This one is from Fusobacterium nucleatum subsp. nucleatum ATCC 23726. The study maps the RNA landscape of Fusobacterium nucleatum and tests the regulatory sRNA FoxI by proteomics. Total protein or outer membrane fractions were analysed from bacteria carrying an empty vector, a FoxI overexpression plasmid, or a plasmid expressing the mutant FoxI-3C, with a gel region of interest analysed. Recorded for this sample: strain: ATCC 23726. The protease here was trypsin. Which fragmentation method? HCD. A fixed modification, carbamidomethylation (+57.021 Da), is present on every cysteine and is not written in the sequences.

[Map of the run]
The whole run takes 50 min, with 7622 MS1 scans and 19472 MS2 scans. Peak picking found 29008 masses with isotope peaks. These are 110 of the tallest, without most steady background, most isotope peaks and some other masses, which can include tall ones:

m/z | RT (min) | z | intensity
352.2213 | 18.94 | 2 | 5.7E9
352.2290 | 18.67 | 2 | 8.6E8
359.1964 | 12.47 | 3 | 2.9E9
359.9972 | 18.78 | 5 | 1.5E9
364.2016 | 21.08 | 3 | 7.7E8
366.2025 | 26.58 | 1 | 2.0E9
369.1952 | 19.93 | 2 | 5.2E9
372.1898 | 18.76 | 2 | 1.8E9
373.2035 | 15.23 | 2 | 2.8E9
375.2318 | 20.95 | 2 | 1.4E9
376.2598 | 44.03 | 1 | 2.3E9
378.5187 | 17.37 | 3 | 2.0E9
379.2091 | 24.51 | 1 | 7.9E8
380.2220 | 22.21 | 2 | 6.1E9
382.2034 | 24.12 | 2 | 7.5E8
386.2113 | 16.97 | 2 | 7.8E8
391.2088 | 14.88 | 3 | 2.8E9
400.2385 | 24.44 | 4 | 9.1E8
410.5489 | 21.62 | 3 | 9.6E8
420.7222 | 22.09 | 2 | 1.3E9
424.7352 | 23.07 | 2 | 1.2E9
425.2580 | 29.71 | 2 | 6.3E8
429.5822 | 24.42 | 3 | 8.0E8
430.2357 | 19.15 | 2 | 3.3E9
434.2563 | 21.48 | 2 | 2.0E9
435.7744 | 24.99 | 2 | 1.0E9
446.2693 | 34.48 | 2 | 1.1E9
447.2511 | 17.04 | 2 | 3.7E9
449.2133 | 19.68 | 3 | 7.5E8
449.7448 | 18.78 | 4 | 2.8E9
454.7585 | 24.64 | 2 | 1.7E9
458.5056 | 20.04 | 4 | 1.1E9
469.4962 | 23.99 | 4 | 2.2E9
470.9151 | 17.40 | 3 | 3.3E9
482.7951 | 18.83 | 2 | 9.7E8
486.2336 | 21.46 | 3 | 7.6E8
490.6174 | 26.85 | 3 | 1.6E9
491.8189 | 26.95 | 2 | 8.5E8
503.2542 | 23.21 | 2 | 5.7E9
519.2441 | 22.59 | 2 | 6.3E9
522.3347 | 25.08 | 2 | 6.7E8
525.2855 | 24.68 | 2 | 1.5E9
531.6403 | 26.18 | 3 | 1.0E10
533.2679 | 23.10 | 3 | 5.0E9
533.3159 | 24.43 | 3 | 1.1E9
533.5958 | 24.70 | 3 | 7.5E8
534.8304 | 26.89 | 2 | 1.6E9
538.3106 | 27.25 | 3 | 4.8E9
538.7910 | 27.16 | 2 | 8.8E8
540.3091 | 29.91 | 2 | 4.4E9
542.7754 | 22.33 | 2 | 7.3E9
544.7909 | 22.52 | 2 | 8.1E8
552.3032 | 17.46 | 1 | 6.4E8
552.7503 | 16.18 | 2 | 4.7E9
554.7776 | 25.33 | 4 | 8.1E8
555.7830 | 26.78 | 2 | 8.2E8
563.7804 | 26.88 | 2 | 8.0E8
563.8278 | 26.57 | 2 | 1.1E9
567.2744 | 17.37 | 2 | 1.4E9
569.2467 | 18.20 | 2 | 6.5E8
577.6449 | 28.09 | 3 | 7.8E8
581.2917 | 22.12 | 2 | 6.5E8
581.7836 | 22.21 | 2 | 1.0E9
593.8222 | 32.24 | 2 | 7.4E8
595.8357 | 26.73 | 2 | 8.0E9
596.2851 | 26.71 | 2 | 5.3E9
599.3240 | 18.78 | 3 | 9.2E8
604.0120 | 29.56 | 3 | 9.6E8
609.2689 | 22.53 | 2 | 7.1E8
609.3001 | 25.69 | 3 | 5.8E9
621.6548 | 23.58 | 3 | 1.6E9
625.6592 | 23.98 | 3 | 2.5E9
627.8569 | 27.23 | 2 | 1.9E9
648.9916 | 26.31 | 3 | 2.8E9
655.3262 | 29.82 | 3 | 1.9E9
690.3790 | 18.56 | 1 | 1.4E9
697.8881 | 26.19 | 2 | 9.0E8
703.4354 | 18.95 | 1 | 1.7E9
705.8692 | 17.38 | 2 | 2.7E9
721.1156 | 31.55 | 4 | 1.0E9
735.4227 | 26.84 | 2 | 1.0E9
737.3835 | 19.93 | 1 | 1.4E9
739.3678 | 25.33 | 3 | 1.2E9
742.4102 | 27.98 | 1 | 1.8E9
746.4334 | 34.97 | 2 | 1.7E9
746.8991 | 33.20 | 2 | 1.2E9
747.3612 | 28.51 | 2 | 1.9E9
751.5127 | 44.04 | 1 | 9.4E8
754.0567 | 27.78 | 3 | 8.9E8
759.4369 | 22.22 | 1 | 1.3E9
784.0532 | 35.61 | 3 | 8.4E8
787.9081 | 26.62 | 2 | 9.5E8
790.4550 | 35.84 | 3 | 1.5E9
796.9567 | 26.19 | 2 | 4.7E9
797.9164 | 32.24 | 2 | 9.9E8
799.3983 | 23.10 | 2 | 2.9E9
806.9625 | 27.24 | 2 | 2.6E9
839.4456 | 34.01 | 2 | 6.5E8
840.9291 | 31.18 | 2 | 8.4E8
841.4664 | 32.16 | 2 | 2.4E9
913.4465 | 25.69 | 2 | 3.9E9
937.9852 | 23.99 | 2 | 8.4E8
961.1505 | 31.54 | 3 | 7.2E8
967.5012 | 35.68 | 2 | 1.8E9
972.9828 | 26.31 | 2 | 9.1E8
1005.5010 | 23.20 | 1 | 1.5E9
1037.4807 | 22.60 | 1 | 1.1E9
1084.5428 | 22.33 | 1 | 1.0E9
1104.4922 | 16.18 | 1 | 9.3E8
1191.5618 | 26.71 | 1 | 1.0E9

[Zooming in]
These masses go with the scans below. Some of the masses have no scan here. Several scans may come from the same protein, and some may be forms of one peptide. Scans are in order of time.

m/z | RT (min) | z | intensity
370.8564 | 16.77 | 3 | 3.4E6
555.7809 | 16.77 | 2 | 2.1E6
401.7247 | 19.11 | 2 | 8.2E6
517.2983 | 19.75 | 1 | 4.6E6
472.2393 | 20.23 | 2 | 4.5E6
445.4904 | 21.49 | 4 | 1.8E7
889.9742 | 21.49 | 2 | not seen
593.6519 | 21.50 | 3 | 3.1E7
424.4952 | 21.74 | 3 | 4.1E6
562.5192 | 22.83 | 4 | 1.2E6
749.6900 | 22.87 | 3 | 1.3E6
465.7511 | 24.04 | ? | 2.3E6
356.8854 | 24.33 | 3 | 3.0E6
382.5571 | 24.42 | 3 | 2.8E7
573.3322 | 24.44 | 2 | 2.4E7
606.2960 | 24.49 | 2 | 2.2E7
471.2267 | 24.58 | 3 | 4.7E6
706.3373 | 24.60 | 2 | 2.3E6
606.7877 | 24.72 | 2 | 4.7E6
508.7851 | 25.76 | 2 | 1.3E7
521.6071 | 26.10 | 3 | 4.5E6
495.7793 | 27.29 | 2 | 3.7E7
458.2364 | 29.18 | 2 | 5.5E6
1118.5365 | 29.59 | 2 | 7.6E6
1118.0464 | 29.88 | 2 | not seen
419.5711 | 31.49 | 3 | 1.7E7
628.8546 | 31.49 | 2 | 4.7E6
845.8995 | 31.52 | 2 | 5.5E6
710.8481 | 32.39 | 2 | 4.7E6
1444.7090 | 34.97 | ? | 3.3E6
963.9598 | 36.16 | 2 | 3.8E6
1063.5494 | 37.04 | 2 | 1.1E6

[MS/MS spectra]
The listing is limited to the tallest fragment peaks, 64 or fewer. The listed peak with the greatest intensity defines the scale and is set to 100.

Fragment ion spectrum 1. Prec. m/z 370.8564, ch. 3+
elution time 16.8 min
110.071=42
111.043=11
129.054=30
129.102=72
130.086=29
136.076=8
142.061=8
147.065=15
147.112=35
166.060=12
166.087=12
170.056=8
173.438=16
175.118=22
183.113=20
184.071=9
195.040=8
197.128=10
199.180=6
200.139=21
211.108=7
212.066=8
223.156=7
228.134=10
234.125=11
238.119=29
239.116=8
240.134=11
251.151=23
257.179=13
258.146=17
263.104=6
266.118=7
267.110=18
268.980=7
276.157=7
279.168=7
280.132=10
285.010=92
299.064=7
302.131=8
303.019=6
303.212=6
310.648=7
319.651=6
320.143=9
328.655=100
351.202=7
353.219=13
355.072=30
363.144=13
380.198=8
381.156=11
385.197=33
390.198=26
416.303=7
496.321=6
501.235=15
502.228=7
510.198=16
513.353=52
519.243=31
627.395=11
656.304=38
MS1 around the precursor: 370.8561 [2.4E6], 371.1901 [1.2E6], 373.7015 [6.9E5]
Proposed peptides: {"NNIIHENEK": 0.99}
Protein: Glucose-1-phosphate adenylyltransferase, GlgD subunit (glgD, D5RDM0)
Identified fragments:
110.07  Imm-H
129.10  y1-H2O
130.09  y1-NH3
147.11  y1
212.07  b2-NH3
258.15  y2-H2O
276.16  y2
319.65  y5-H2O++
320.14  y5-NH3++
328.66  y5++
363.14  int. HEN-H2O
381.16  int. HEN
385.20  y6++
390.20  y3
501.24  y4-H2O
510.20  int. HENE
519.24  y4
656.30  y5

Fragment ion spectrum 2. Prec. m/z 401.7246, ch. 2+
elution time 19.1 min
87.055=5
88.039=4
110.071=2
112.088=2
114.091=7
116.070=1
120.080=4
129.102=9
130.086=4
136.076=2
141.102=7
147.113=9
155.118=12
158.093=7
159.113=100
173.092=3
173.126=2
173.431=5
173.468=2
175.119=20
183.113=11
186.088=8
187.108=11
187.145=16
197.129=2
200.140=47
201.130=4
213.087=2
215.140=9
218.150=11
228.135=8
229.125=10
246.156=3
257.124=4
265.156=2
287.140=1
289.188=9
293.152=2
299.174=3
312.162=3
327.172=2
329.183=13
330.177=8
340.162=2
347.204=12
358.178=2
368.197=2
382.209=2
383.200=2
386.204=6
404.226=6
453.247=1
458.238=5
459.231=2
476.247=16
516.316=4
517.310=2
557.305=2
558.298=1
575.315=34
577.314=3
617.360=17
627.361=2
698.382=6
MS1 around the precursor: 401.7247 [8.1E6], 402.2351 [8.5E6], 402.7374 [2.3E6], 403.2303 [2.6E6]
Proposed peptides: {"NIVETAR": 0.98}
Protein: Recombination factor protein RarA (HMPREF0397_0137, D5RAA2)
Identified fragments:
87.06  a1
112.09  Imm-R-NH3
158.09  y1-NH3
175.12  y1
200.14  a2
228.14  b2
246.16  y2
330.18  y3-NH3
347.20  y3
458.24  y4-H2O
476.25  y4
557.31  y5-H2O
575.32  y5

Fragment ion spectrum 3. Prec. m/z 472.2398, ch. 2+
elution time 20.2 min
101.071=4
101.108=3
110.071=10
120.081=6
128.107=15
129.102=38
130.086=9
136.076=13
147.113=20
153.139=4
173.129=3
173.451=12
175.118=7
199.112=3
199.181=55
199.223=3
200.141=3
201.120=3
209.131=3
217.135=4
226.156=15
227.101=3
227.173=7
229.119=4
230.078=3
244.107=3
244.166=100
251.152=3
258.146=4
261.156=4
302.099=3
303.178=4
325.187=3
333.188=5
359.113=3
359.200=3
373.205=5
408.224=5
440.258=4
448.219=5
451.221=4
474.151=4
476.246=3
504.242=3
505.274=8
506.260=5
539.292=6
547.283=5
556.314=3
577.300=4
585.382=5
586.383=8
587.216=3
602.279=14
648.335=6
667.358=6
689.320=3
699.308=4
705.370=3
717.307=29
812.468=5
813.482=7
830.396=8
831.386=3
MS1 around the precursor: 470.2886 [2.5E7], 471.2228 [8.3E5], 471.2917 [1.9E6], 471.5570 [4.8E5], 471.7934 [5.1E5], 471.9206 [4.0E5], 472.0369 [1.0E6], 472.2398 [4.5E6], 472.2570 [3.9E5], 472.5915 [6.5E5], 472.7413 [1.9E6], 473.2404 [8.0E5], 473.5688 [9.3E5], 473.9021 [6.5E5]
Proposed peptides: {"LLDGGEDPK": 0.99}
Protein: Recombination factor protein RarA (HMPREF0397_0137, D5RAA2)
Identified fragments:
101.11  Imm-K
129.10  y1-H2O
130.09  y1-NH3
147.11  y1
199.18  a2
226.16  y2-H2O
227.17  b2
229.12  int. LD
230.08  int. DGG
244.17  y2
302.10  int. GED
602.28  y6
717.31  y7
830.40  y8

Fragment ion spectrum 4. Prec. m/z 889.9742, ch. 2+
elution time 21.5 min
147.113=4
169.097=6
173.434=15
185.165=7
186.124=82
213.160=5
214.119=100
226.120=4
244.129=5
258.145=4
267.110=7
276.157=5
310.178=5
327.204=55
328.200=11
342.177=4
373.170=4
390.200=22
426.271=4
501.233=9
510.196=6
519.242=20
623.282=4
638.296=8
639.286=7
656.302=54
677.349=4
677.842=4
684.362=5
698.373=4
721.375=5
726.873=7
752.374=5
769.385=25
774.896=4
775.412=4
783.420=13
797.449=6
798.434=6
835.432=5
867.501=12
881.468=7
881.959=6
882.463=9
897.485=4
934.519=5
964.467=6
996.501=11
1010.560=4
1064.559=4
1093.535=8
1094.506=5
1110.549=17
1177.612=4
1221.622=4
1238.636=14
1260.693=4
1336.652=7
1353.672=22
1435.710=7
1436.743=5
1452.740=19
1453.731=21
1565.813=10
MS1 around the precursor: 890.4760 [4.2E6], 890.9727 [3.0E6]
Compared with scan 1, this peptide measures about 668.39 Da heavier. Recurring here: scan 1's y1, y2, y3, y4 and y5.
Proposed peptides: {"NVIVDKNNIIHENEK": 0.99}
Protein: Glucose-1-phosphate adenylyltransferase, GlgD subunit (glgD, D5RDM0)
Identified fragments:
147.11  y1
185.17  int. VI-CO
186.12  a2
213.16  int. VI
214.12  b2
244.13  int. DK
258.15  y2-H2O
267.11  int. HE
276.16  y2
310.18  b3-NH3
327.20  b3
342.18  int. NNI
373.17  y3-NH3
390.20  y3
426.27  b4
501.23  y4-H2O
510.20  int. HENE
519.24  y4
638.30  y5-H2O
639.29  y5-NH3
656.30  y5
677.35  y11++
726.87  y12++
769.39  y6
774.90  y13-NH3++
783.42  y13++
881.47  precursor-NH3++
882.46  y7
897.49  b8
996.50  y8
1010.56  b9
1093.54  y9-NH3
1110.55  y9
1221.62  y10-NH3
1238.64  y10
1260.69  b11
1336.65  y11-NH3
1353.67  y11
1435.71  y12-NH3
1452.74  y12
1453.73  y12 M+1
1565.81  y13

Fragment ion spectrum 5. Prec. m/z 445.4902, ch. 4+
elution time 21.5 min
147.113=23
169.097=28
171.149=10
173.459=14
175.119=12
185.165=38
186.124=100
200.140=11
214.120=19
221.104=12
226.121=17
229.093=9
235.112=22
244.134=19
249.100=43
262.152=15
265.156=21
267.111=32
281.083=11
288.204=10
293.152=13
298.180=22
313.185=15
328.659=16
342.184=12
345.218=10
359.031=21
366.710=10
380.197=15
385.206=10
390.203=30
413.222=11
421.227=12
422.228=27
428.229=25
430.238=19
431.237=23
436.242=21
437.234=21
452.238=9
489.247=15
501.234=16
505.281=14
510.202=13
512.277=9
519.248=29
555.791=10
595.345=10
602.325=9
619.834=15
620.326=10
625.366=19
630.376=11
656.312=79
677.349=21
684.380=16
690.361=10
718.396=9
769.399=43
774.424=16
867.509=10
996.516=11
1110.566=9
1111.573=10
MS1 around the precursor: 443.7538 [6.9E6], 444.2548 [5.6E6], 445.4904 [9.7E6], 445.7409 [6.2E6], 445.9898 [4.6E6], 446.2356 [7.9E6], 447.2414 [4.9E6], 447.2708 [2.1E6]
The same neutral mass as scan 4, in a different charge state and at about the same time. Recurring here: that scan's y1, y3, y4, y5, y6, y8, y9 and y11++.
Proposed peptides: {"NVIVDKNNIIHENEK": 0.99}
Protein: Glucose-1-phosphate adenylyltransferase, GlgD subunit (glgD, D5RDM0)
Identified fragments:
147.11  y1
186.12  a2
214.12  b2
328.66  y5++
342.18  int. NNI
380.20  int. IHE
385.21  y6++
390.20  y3
501.23  y4-H2O
510.20  int. HENE
519.25  y4
555.79  y9++
619.83  y10++
656.31  y5
677.35  y11++
769.40  y6
774.42  y13-H2O++
996.52  y8
1110.57  y9
1111.57  y9 M+1

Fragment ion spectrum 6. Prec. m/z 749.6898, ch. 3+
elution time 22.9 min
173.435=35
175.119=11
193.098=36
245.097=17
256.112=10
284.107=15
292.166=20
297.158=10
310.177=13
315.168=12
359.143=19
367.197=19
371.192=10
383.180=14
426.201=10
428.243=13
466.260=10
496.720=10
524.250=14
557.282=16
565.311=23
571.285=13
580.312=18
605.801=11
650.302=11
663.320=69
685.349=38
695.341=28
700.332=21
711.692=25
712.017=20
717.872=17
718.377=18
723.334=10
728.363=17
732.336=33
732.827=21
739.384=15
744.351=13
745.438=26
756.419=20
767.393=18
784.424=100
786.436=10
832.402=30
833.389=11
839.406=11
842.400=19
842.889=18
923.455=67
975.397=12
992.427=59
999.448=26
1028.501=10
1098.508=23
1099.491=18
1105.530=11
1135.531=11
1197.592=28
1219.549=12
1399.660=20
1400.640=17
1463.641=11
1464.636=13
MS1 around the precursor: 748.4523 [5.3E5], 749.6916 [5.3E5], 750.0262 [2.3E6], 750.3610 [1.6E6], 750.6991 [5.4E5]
Proposed peptides: {"KGELQEVPM(+15.99)NICHDNVGYK": 0.99}
Protein: Recombination factor protein RarA (HMPREF0397_0137, D5RAA2)
Identified fragments:
292.17  y2-H2O
297.16  b3-H2O
310.18  y2
315.17  b3
367.20  y3
371.19  int. ELQ
428.24  b4
466.26  y4
496.72  y8++
580.31  y5
685.35  b6
695.34  y6
700.33  y12-CH4SO++
728.36  precursor-CH4SO+++
732.34  y12++
767.39  b7-NH3
784.42  b7
832.40  y7
975.40  y8-NH3
992.43  y8
1028.50  b9
1105.53  y9
1219.55  y10
1463.64  y12
1464.64  y12 M+1

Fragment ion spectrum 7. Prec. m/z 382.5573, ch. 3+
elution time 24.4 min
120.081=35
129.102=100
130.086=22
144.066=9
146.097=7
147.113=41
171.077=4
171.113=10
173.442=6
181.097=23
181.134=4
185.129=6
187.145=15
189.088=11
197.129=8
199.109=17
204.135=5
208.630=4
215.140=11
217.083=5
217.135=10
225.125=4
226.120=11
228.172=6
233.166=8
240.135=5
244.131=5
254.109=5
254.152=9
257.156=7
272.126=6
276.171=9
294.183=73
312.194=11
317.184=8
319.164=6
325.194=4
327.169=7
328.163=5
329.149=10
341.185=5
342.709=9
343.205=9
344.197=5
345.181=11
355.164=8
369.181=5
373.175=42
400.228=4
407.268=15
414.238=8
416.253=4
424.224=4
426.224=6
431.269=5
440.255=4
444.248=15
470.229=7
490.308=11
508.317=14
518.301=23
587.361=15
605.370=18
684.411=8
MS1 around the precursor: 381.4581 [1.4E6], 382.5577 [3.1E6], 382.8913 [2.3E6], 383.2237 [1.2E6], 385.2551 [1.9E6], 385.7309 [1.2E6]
Proposed peptides: {"VKDTPPTLFK": 0.99}
Protein: Glucose-1-phosphate adenylyltransferase, GlgD subunit (glgD, D5RDM0)
Identified fragments:
120.08  Imm-F
129.10  y1-H2O
130.09  y1-NH3
147.11  y1
204.14  y3++
228.17  b2
276.17  y2-H2O
294.18  y2
312.19  int. PTL
327.17  int. KDT-H2O
342.71  y6-H2O++
343.21  y6-NH3++
345.18  int. KDT
407.27  y3
416.25  a4
444.25  b4
490.31  y4-H2O
508.32  y4
587.36  y5-H2O
605.37  y5
684.41  y6-H2O

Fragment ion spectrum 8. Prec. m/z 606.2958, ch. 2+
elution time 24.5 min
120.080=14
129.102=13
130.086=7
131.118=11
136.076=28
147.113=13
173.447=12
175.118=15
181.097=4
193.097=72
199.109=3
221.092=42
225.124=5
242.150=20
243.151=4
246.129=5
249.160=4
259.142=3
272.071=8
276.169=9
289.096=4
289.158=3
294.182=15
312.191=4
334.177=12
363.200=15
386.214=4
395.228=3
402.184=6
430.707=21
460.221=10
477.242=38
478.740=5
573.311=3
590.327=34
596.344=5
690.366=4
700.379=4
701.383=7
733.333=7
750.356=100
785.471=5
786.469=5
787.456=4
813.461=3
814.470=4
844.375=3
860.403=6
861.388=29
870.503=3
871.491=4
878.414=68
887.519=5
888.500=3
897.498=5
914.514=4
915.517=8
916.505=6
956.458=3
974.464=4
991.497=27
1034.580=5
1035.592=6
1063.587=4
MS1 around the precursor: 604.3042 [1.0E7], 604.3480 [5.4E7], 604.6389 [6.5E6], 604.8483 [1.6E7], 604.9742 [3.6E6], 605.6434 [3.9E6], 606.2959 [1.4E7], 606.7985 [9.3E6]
Proposed peptides: {"GYLQCINSTR": 0.99}
Protein: Glucose-1-phosphate adenylyltransferase, GlgD subunit (glgD, D5RDM0)
Identified fragments:
136.08  Imm-Y
175.12  y1
193.10  a2
221.09  b2
242.15  int. LQ
259.14  y2-NH3
276.17  y2
289.10  int. QC
334.18  b3
363.20  y3
402.18  int. LQC
430.71  y7-H2O++
460.22  y4-NH3
477.24  y4
590.33  y5
733.33  y6-NH3
750.36  y6
860.40  y7-H2O
861.39  y7-NH3
878.41  y7
974.46  y8-NH3
991.50  y8

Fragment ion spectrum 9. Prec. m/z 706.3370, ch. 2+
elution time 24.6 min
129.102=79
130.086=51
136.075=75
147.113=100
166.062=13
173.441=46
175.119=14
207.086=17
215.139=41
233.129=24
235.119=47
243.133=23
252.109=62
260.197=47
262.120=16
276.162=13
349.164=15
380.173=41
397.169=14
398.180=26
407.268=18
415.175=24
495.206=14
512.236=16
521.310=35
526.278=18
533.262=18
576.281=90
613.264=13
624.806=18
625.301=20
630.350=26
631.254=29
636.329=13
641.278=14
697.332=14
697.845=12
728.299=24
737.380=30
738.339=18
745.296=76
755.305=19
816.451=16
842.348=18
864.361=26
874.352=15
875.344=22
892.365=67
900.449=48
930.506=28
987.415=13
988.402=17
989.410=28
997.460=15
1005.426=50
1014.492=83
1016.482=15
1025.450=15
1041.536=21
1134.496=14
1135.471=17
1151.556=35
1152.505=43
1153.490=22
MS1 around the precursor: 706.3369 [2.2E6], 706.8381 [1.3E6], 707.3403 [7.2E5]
Proposed peptides: {"YPHNYTDNFIK": 0.99}
Protein: Recombination factor protein RarA (HMPREF0397_0137, D5RAA2)
Identified fragments:
129.10  y1-H2O
130.09  y1-NH3
136.08  Imm-Y
147.11  y1
233.13  a2
235.12  int. PH
252.11  int. HN
260.20  y2
262.12  int. NF
349.16  int. PHN
380.17  b3-H2O
398.18  b3
407.27  y3
415.18  int. HNY
495.21  b4-NH3
521.31  y4
576.28  y9++
624.81  y10++
636.33  y5
697.33  precursor-H2O++
728.30  int. PHNYTD
737.38  y6
874.35  b7-NH3
900.45  y7
987.42  b8-H2O
997.46  y8-NH3
1014.49  y8
1151.56  y9

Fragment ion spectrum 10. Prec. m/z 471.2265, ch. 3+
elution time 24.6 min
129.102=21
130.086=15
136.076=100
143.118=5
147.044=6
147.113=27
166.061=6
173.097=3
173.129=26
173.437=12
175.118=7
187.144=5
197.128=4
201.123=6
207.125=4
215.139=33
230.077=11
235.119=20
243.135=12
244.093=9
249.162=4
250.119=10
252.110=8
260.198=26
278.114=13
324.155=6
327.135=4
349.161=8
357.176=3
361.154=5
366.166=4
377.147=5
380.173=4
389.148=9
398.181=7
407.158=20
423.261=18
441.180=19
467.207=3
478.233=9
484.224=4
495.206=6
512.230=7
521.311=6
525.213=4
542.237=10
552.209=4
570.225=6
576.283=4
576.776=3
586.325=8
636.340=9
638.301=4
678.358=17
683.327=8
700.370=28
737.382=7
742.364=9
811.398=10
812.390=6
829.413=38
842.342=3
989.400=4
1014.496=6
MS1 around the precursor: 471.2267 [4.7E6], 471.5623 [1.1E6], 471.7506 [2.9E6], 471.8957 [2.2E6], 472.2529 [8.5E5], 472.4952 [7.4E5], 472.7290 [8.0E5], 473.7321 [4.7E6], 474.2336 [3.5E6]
The same neutral mass as scan 9, in a different charge state and at about the same time. Recurring here: scan 9's b3, y1, y2, y4, y5, y6, y8 and y9++.
Proposed peptides: {"YPHNYTDNFIK": 0.99}
Protein: Recombination factor protein RarA (HMPREF0397_0137, D5RAA2)
Identified fragments:
129.10  y1-H2O
130.09  y1-NH3
136.08  Imm-Y
147.11  y1
260.20  y2
377.15  int. DNF
380.17  b3-H2O
398.18  b3
495.21  b4-NH3
512.23  b4
521.31  y4
576.28  y9++
636.34  y5
737.38  y6
1014.50  y8

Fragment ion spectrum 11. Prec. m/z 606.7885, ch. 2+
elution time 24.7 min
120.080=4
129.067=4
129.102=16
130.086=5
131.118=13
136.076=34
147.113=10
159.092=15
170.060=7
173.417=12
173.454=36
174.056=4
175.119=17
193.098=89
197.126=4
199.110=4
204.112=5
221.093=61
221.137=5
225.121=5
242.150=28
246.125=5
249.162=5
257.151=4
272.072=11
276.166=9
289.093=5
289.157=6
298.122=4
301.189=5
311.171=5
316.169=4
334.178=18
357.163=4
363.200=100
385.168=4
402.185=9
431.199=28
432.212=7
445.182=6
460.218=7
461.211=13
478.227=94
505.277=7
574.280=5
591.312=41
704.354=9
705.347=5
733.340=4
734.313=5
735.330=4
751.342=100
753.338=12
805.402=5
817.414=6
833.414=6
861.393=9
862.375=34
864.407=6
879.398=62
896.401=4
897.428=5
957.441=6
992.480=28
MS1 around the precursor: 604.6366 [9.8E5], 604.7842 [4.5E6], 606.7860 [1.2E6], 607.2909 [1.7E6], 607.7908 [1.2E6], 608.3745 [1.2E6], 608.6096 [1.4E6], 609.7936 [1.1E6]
Against scan 8, this peptide measures about 0.99 Da heavier. The peaks in common include scan 8's b2, b3, y1, y2 and y3. Shifted by that mass: scan 8's y4 to 478.23, y5 to 591.31, y6 to 751.34, y7 to 879.40, y8 to 992.48.
Proposed peptides: {"GYLQCIN(+0.98)STR": 0.99}
Protein: Glucose-1-phosphate adenylyltransferase, GlgD subunit (glgD, D5RDM0)
Identified fragments:
136.08  Imm-Y
175.12  y1
193.10  a2
221.09  b2
242.15  int. LQ
276.17  y2
316.17  b3-H2O
334.18  b3
363.20  y3
402.19  int. LQC
431.20  y7-H2O++
460.22  y4-H2O
478.23  y4
574.28  y5-NH3
591.31  y5
733.34  y6-H2O
734.31  y6-NH3
751.34  y6
861.39  y7-H2O
862.38  y7-NH3
879.40  y7
992.48  y8

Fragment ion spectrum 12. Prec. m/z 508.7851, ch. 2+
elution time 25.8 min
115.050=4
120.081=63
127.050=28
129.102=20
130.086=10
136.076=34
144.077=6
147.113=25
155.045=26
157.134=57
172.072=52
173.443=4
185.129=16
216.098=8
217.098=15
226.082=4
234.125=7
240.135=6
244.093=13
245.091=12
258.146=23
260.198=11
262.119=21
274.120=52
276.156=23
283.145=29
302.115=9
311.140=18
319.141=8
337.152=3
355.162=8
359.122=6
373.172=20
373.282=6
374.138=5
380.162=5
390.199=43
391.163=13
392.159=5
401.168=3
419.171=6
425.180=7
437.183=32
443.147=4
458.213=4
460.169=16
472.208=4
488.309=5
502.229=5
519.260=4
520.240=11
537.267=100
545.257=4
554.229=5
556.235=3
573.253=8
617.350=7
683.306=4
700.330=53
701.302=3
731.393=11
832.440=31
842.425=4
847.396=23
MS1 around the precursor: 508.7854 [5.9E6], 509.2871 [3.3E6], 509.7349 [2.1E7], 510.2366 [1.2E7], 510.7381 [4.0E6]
Proposed peptides: {"ALTNEDILK": 0.99}
Protein: Recombination factor protein RarA (HMPREF0397_0137, D5RAA2)
Identified fragments:
129.10  y1-H2O
130.09  y1-NH3
147.11  y1
157.13  a2
185.13  b2
260.20  y2
373.28  y3
488.31  y4
617.35  y5
731.39  y6
832.44  y7
Likely interfering peptide: GNFYFNEK/2 at m/z 509.74, with b2 172.07, y2 276.16, b3 319.14, y3 390.20, y4 537.27, y5 700.33, y6 847.40

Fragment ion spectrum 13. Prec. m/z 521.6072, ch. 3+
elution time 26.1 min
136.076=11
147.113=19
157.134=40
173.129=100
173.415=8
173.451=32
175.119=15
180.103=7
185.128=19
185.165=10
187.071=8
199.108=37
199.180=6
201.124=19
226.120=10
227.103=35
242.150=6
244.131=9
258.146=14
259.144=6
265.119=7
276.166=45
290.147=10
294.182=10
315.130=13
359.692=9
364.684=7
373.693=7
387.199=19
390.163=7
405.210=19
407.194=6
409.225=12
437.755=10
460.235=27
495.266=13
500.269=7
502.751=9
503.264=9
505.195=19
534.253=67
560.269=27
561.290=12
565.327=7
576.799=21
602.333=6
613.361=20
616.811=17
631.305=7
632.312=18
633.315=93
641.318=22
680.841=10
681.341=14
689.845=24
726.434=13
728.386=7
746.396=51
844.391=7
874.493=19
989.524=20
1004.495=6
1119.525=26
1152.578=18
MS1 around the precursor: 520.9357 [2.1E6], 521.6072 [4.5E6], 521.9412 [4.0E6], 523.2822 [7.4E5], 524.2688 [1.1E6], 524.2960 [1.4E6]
Proposed peptides: {"LAPEYDKLVEETR": 0.50, "IAPEYDKLVEETR": 0.50}
Mass alone cannot separate the I and L versions.
Protein: HMGL-like protein (oadA, D5RB19)
Identified fragments, taking the likeliest candidate:
136.08  Imm-Y
157.13  a2
175.12  y1
185.13  b2
199.11  int. PE-CO
227.10  int. PE
244.13  int. DK
259.14  y2-NH3
276.17  y2
387.20  y3-H2O
390.16  int. PEY
405.21  y3
407.19  int. YDK
437.76  y7++
460.24  y11+++
495.27  y8++
505.20  int. PEYD
534.25  y4
576.80  y9++
632.31  y10-H2O++
633.32  y5
641.32  y10++
680.84  y11-H2O++
681.34  y11-NH3++
689.85  y11++
728.39  y6-H2O
746.40  y6
874.49  y7
989.52  y8
1152.58  y9

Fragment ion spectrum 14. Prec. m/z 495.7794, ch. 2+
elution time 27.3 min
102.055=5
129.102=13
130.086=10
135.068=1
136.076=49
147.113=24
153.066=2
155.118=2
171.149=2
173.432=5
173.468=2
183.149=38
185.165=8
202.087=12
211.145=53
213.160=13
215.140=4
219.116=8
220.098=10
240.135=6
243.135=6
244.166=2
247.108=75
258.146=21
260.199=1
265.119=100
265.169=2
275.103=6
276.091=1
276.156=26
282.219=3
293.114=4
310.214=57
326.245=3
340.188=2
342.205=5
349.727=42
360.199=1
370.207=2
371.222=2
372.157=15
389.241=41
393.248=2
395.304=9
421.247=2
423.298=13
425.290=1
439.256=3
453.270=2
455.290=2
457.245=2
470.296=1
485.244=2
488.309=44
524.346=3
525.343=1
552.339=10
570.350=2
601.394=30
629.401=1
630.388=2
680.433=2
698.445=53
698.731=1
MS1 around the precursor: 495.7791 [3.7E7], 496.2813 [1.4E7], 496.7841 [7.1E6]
Proposed peptides: {"EYPLVIEK": 0.95}
Protein: Glucose-1-phosphate adenylyltransferase, GlgD subunit (glgD, D5RDM0)
Identified fragments:
102.06  a1
129.10  y1-H2O
130.09  y1-NH3
136.08  Imm-Y
147.11  y1
183.15  int. PL-CO
185.17  int. LV-CO
211.15  int. PL
213.16  int. LV
215.14  int. IE-CO
243.14  int. IE
258.15  y2-H2O
265.12  a2
275.10  b2-H2O
276.16  y2
293.11  b2
310.21  int. PLV
326.25  int. LVI
342.21  int. VIE
349.73  y6++
372.16  b3-H2O
389.24  y3
423.30  int. PLVI
455.29  int. LVIE
470.30  y4-H2O
485.24  b4-H2O
488.31  y4
552.34  int. PLVIE
601.39  y5
680.43  y6-H2O
698.45  y6

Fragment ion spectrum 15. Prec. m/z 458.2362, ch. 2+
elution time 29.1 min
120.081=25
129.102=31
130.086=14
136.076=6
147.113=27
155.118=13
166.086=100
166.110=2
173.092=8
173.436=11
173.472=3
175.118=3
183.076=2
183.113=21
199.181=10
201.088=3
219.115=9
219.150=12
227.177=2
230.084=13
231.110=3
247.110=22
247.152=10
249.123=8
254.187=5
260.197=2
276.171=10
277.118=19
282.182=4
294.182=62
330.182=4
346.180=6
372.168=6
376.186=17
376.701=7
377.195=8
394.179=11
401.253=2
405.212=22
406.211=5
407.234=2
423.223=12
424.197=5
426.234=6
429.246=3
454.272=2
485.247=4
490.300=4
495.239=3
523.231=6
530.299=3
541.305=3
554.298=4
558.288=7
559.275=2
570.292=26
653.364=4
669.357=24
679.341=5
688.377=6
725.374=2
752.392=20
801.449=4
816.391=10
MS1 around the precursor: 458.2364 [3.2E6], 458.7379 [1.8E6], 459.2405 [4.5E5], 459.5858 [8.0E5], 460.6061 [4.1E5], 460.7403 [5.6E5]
Proposed peptides: {"VM(+15.99)VFEFK": 0.99}
Protein: Recombination factor protein RarA (HMPREF0397_0137, D5RAA2)
Identified fragments:
120.08  Imm-F
129.10  y1-H2O
130.09  y1-NH3
147.11  y1
183.11  b2-CH4SO
219.12  a2
247.11  b2
276.17  y2-H2O
282.18  b3-CH4SO
294.18  y2
346.18  b3
376.19  int. VFE
394.18  int. M(+15.99)VF
405.21  y3-H2O
423.22  y3
426.23  precursor-CH4SO++
429.25  b4-CH4SO
558.29  b5-CH4SO
570.29  y4
669.36  y5
752.39  y6-CH4SO
816.39  y6

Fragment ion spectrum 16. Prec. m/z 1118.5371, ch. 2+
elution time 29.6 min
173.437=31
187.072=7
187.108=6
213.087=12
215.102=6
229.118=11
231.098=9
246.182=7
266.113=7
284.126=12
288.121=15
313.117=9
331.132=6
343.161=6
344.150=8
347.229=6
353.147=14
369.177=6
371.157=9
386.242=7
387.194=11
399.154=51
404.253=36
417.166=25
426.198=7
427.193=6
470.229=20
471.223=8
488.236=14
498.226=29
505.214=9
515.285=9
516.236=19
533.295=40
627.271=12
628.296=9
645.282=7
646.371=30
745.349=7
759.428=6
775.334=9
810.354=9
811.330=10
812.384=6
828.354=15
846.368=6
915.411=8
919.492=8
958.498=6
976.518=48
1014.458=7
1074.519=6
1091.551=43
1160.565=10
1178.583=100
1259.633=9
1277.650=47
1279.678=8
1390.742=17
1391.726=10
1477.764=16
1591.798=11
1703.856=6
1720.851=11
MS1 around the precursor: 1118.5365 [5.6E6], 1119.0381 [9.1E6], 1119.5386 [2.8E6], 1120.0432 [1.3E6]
Proposed peptides: {"ETADVENSLVSN(+0.98)GCIIEGTVK": 0.99}
Protein: Glucose-1-phosphate adenylyltransferase, GlgD subunit (glgD, D5RDM0)
Identified fragments:
187.07  int. AD
187.11  int. VS
213.09  b2-H2O
215.10  int. DV
229.12  int. VE
231.10  b2
246.18  y2
284.13  b3-H2O
288.12  int. TAD
343.16  int. VEN
347.23  y3
386.24  y4-H2O
399.15  b4-H2O
404.25  y4
417.17  b4
488.24  a5
498.23  b5-H2O
515.29  y5-H2O
516.24  b5
533.30  y5
627.27  b6-H2O
645.28  b6
646.37  y6
828.35  b8-H2O
846.37  b8
919.49  y8
958.50  y9-H2O
976.52  y9
1074.52  y10-NH3
1091.55  y10
1160.57  y11-H2O
1178.58  y11
1259.63  y12-H2O
1277.65  y12
1390.74  y13
1477.76  y14
1591.80  y15
1703.86  y16-NH3
1720.85  y16

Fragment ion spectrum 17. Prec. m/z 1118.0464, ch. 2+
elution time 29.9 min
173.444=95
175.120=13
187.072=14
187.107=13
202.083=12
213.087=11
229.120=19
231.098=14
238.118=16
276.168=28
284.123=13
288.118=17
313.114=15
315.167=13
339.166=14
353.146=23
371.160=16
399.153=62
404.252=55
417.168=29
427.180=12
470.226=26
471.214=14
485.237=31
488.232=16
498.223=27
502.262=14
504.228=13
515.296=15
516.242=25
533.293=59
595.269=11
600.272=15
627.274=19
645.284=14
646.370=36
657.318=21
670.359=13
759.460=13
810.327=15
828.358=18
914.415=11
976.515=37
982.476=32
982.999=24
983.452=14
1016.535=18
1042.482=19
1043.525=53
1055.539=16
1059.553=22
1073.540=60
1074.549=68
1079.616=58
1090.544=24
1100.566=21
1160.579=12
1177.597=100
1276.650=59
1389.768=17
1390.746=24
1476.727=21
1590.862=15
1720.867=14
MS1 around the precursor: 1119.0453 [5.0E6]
Against scan 16, this peptide measures about 0.98 Da lighter. The peaks in common include that scan's b2, b4, b6, y4, y5, y6 and y9. Shifted by that mass: scan 16's y11 to 1177.60, y12 to 1276.65, y13 to 1389.77.
Proposed peptides: {"ETADVENSLVSNGCIIEGTVK": 0.99}
Protein: Glucose-1-phosphate adenylyltransferase, GlgD subunit (glgD, D5RDM0)
Identified fragments:
187.07  int. AD
187.11  int. VS
202.08  int. NS
213.09  b2-H2O
229.12  int. VE
231.10  b2
284.12  b3-H2O
288.12  int. TAD
315.17  int. NSL
399.15  b4-H2O
404.25  y4
417.17  b4
498.22  b5-H2O
533.29  y5
627.27  b6-H2O
645.28  b6
646.37  y6
759.46  y7
976.52  y9
1073.54  y10-NH3
1074.55  y10-NH3 M+1
1090.54  y10
1160.58  y11-NH3
1177.60  y11
1276.65  y12
1389.77  y13

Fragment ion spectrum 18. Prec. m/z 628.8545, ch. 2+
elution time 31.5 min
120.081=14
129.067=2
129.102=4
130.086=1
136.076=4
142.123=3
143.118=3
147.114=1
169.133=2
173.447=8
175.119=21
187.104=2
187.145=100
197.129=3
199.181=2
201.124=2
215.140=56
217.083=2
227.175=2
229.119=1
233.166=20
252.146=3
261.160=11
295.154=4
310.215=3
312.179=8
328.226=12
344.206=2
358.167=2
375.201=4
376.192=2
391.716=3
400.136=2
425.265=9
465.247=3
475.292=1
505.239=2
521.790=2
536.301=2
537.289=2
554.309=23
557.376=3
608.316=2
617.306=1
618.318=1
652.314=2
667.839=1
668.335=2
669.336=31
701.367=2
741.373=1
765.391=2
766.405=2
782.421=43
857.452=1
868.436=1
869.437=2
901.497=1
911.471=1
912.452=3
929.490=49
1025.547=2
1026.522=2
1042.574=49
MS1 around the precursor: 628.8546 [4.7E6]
Proposed peptides: {"TILFLDEIHR": 0.99}
Protein: Recombination factor protein RarA (HMPREF0397_0137, D5RAA2)
Identified fragments:
120.08  Imm-F
175.12  y1
187.15  a2
197.13  b2-H2O
199.18  int. IL-CO
201.12  int. LD-CO
215.14  b2
227.18  int. IL
229.12  int. LD
233.17  int. LF-CO
261.16  int. LF
295.15  y2-NH3
310.22  b3-H2O
312.18  y2
328.23  b3
376.19  int. FLD
391.72  y6++
425.27  y3
465.25  y7++
475.29  b4
521.79  y8++
536.30  y4-H2O
554.31  y4
652.31  y5-NH3
669.34  y5
765.39  y6-NH3
782.42  y6
911.47  y7-H2O
929.49  y7
1025.55  y8-NH3
1042.57  y8

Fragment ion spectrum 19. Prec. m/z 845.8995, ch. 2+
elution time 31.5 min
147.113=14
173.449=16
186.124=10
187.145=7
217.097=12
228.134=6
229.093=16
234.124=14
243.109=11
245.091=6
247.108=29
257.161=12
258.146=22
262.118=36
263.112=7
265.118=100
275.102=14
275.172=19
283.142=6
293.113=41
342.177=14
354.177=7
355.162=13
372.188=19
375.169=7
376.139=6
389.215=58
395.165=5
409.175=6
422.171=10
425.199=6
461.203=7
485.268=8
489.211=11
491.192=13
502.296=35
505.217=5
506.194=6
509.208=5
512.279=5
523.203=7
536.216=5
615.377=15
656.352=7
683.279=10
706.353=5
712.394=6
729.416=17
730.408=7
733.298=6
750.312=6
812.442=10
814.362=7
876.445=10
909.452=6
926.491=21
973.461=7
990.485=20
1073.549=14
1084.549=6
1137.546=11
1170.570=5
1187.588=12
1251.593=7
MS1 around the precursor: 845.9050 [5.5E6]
Proposed peptides: {"EYFNFNM(+15.99)NLLNQK": 0.99}
Protein: Glucose-1-phosphate adenylyltransferase, GlgD subunit (glgD, D5RDM0)
Identified fragments:
147.11  y1
228.13  int. NL
234.12  int. FN-CO
243.11  int. NQ
257.16  y2-H2O
258.15  y2-NH3
262.12  int. FN
265.12  a2
275.10  b2-H2O
275.17  y2
293.11  b2
372.19  y3-NH3
375.17  int. M(+15.99)NL
389.22  y3
422.17  b3-H2O
485.27  y4-NH3
489.21  int. NM(+15.99)NL
502.30  y4
536.22  b4-H2O
615.38  y5
683.28  b5-H2O
712.39  y6-NH3
729.42  y6
876.45  y7
973.46  y8-NH3
990.49  y8
1137.55  y9
1251.59  y10

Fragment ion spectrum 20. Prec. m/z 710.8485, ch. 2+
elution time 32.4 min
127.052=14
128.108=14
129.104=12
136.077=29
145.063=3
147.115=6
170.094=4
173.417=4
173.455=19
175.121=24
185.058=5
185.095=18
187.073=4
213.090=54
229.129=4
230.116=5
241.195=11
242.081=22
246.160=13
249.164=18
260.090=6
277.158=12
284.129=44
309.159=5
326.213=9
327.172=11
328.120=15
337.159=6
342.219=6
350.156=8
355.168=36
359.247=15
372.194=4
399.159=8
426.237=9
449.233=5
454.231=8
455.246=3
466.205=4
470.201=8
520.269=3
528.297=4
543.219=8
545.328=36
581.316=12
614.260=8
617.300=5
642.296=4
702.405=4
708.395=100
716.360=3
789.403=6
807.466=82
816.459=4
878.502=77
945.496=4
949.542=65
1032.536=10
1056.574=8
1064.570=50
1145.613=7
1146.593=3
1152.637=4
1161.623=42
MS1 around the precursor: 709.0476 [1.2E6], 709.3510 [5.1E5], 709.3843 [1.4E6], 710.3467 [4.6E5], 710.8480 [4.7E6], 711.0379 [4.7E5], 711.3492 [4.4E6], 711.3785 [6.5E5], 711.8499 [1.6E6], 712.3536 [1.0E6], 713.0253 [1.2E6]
Proposed peptides: {"GSDPDAAVYWLAR": 0.99}
Protein: Recombination factor protein RarA (HMPREF0397_0137, D5RAA2)
Identified fragments:
127.05  b2-H2O
136.08  Imm-Y
145.06  b2
175.12  y1
185.10  int. DP-CO
187.07  int. DA
213.09  int. DP
242.08  b3-H2O
246.16  y2
260.09  b3
284.13  int. PDA
328.12  int. DPD
342.22  y3-NH3
350.16  int. YW
355.17  int. PDAA
359.25  y3
399.16  int. DPDA
528.30  y4-NH3
543.22  b6
545.33  y4
581.32  y10++
617.30  int. PDAAVY
708.40  y5
807.47  y6
878.50  y7
949.54  y8
1064.57  y9
1161.62  y10

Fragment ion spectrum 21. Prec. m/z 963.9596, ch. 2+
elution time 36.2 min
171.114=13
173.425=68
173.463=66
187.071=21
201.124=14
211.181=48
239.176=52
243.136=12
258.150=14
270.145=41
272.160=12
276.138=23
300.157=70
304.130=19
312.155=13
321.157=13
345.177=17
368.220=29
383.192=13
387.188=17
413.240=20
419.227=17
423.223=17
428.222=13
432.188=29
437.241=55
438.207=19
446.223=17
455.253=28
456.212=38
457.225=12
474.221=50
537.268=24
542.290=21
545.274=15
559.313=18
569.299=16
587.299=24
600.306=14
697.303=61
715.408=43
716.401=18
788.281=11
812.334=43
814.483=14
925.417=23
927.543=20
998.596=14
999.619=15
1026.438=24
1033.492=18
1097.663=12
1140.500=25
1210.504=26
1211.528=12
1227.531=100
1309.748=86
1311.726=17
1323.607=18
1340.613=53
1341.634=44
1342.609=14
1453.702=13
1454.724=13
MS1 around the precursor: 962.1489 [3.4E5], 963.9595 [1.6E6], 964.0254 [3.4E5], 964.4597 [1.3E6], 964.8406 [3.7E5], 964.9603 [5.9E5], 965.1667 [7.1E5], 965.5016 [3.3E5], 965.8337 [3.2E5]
Proposed peptides: {"SSLGEIISNTLDCNFEK": 0.99}
Protein: Recombination factor protein RarA (HMPREF0397_0137, D5RAA2)
Identified fragments:
258.15  y2-H2O
270.15  b3-H2O
300.16  int. LGE
345.18  b4
387.19  int. SLGE
413.24  int. LGEI
423.22  y3
446.22  a5
456.21  b5-H2O
474.22  b5
537.27  y4
559.31  a6
569.30  b6-H2O
587.30  b6
697.30  y5
812.33  y6
925.42  y7
1140.50  y9
1210.50  y10-NH3
1227.53  y10
1323.61  y11-NH3
1340.61  y11
1453.70  y12

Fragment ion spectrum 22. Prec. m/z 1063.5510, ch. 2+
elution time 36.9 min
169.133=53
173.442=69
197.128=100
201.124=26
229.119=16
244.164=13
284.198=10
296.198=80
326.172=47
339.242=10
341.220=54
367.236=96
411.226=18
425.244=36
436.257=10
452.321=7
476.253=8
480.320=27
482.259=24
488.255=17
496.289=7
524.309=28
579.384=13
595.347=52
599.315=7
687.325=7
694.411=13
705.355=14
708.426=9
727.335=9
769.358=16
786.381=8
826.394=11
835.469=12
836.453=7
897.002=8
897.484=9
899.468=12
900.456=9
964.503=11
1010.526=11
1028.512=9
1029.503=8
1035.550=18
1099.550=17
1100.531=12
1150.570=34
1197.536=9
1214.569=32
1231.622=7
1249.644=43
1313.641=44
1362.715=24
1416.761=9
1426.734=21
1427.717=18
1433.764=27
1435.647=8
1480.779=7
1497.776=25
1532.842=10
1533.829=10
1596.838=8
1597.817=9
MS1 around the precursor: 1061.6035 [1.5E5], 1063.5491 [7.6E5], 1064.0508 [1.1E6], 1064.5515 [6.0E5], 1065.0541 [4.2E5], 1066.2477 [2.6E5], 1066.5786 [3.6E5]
Proposed peptides: unknown

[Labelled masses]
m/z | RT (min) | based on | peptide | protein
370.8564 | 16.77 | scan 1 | NNIIHENEK | glgD
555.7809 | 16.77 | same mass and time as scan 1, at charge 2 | NNIIHENEK | glgD
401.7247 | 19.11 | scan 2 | NIVETAR | Recombination factor protein RarA (D5RAA2)
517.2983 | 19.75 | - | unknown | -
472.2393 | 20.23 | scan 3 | LLDGGEDPK | Recombination factor protein RarA (D5RAA2)
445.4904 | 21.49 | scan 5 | NVIVDKNNIIHENEK | glgD
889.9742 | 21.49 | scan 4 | NVIVDKNNIIHENEK | glgD
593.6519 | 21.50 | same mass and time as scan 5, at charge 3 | NVIVDKNNIIHENEK | glgD
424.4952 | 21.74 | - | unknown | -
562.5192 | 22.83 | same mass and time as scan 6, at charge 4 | KGELQEVPM(+15.99)NICHDNVGYK | Recombination factor protein RarA (D5RAA2)
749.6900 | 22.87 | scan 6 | KGELQEVPM(+15.99)NICHDNVGYK | Recombination factor protein RarA (D5RAA2)
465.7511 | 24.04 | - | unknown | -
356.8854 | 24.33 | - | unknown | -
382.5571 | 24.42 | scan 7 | VKDTPPTLFK | glgD
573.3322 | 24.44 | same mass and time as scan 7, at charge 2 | VKDTPPTLFK | glgD
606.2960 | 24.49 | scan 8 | GYLQCINSTR | glgD
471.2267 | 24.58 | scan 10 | YPHNYTDNFIK | Recombination factor protein RarA (D5RAA2)
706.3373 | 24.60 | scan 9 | YPHNYTDNFIK | Recombination factor protein RarA (D5RAA2)
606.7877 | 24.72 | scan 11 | GYLQCIN(+0.98)STR | glgD
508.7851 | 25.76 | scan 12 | ALTNEDILK | Recombination factor protein RarA (D5RAA2)
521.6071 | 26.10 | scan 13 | LAPEYDKLVEETR (I or L uncertain) | oadA
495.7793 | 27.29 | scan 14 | EYPLVIEK | glgD
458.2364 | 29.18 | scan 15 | VM(+15.99)VFEFK | Recombination factor protein RarA (D5RAA2)
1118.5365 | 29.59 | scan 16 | ETADVENSLVSN(+0.98)GCIIEGTVK | glgD
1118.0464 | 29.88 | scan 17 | ETADVENSLVSNGCIIEGTVK | glgD
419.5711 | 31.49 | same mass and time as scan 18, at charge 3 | TILFLDEIHR | Recombination factor protein RarA (D5RAA2)
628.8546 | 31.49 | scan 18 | TILFLDEIHR | Recombination factor protein RarA (D5RAA2)
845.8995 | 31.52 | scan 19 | EYFNFNM(+15.99)NLLNQK | glgD
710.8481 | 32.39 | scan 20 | GSDPDAAVYWLAR | Recombination factor protein RarA (D5RAA2)
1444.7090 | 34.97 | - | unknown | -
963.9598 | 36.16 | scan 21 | SSLGEIISNTLDCNFEK | Recombination factor protein RarA (D5RAA2)
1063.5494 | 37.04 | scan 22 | unknown | -

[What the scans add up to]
- Scans 1, 4, 5, 7, 8, 11, 14, 16, 17 and 19: 7 peptides of Glucose-1-phosphate adenylyltransferase, GlgD subunit (glgD, D5RDM0). These scans cover residues 236-258, 276-306, 341-355 and 361-368 of its 387 residues.
- Scans 2, 3, 6, 9, 10, 12, 15, 18, 20 and 21: 9 peptides of Recombination factor protein RarA (HMPREF0397_0137, D5RAA2). These scans cover residues 62-78, 91-97, 107-116, 156-171, 252-273 and 346-375 of its 407 residues.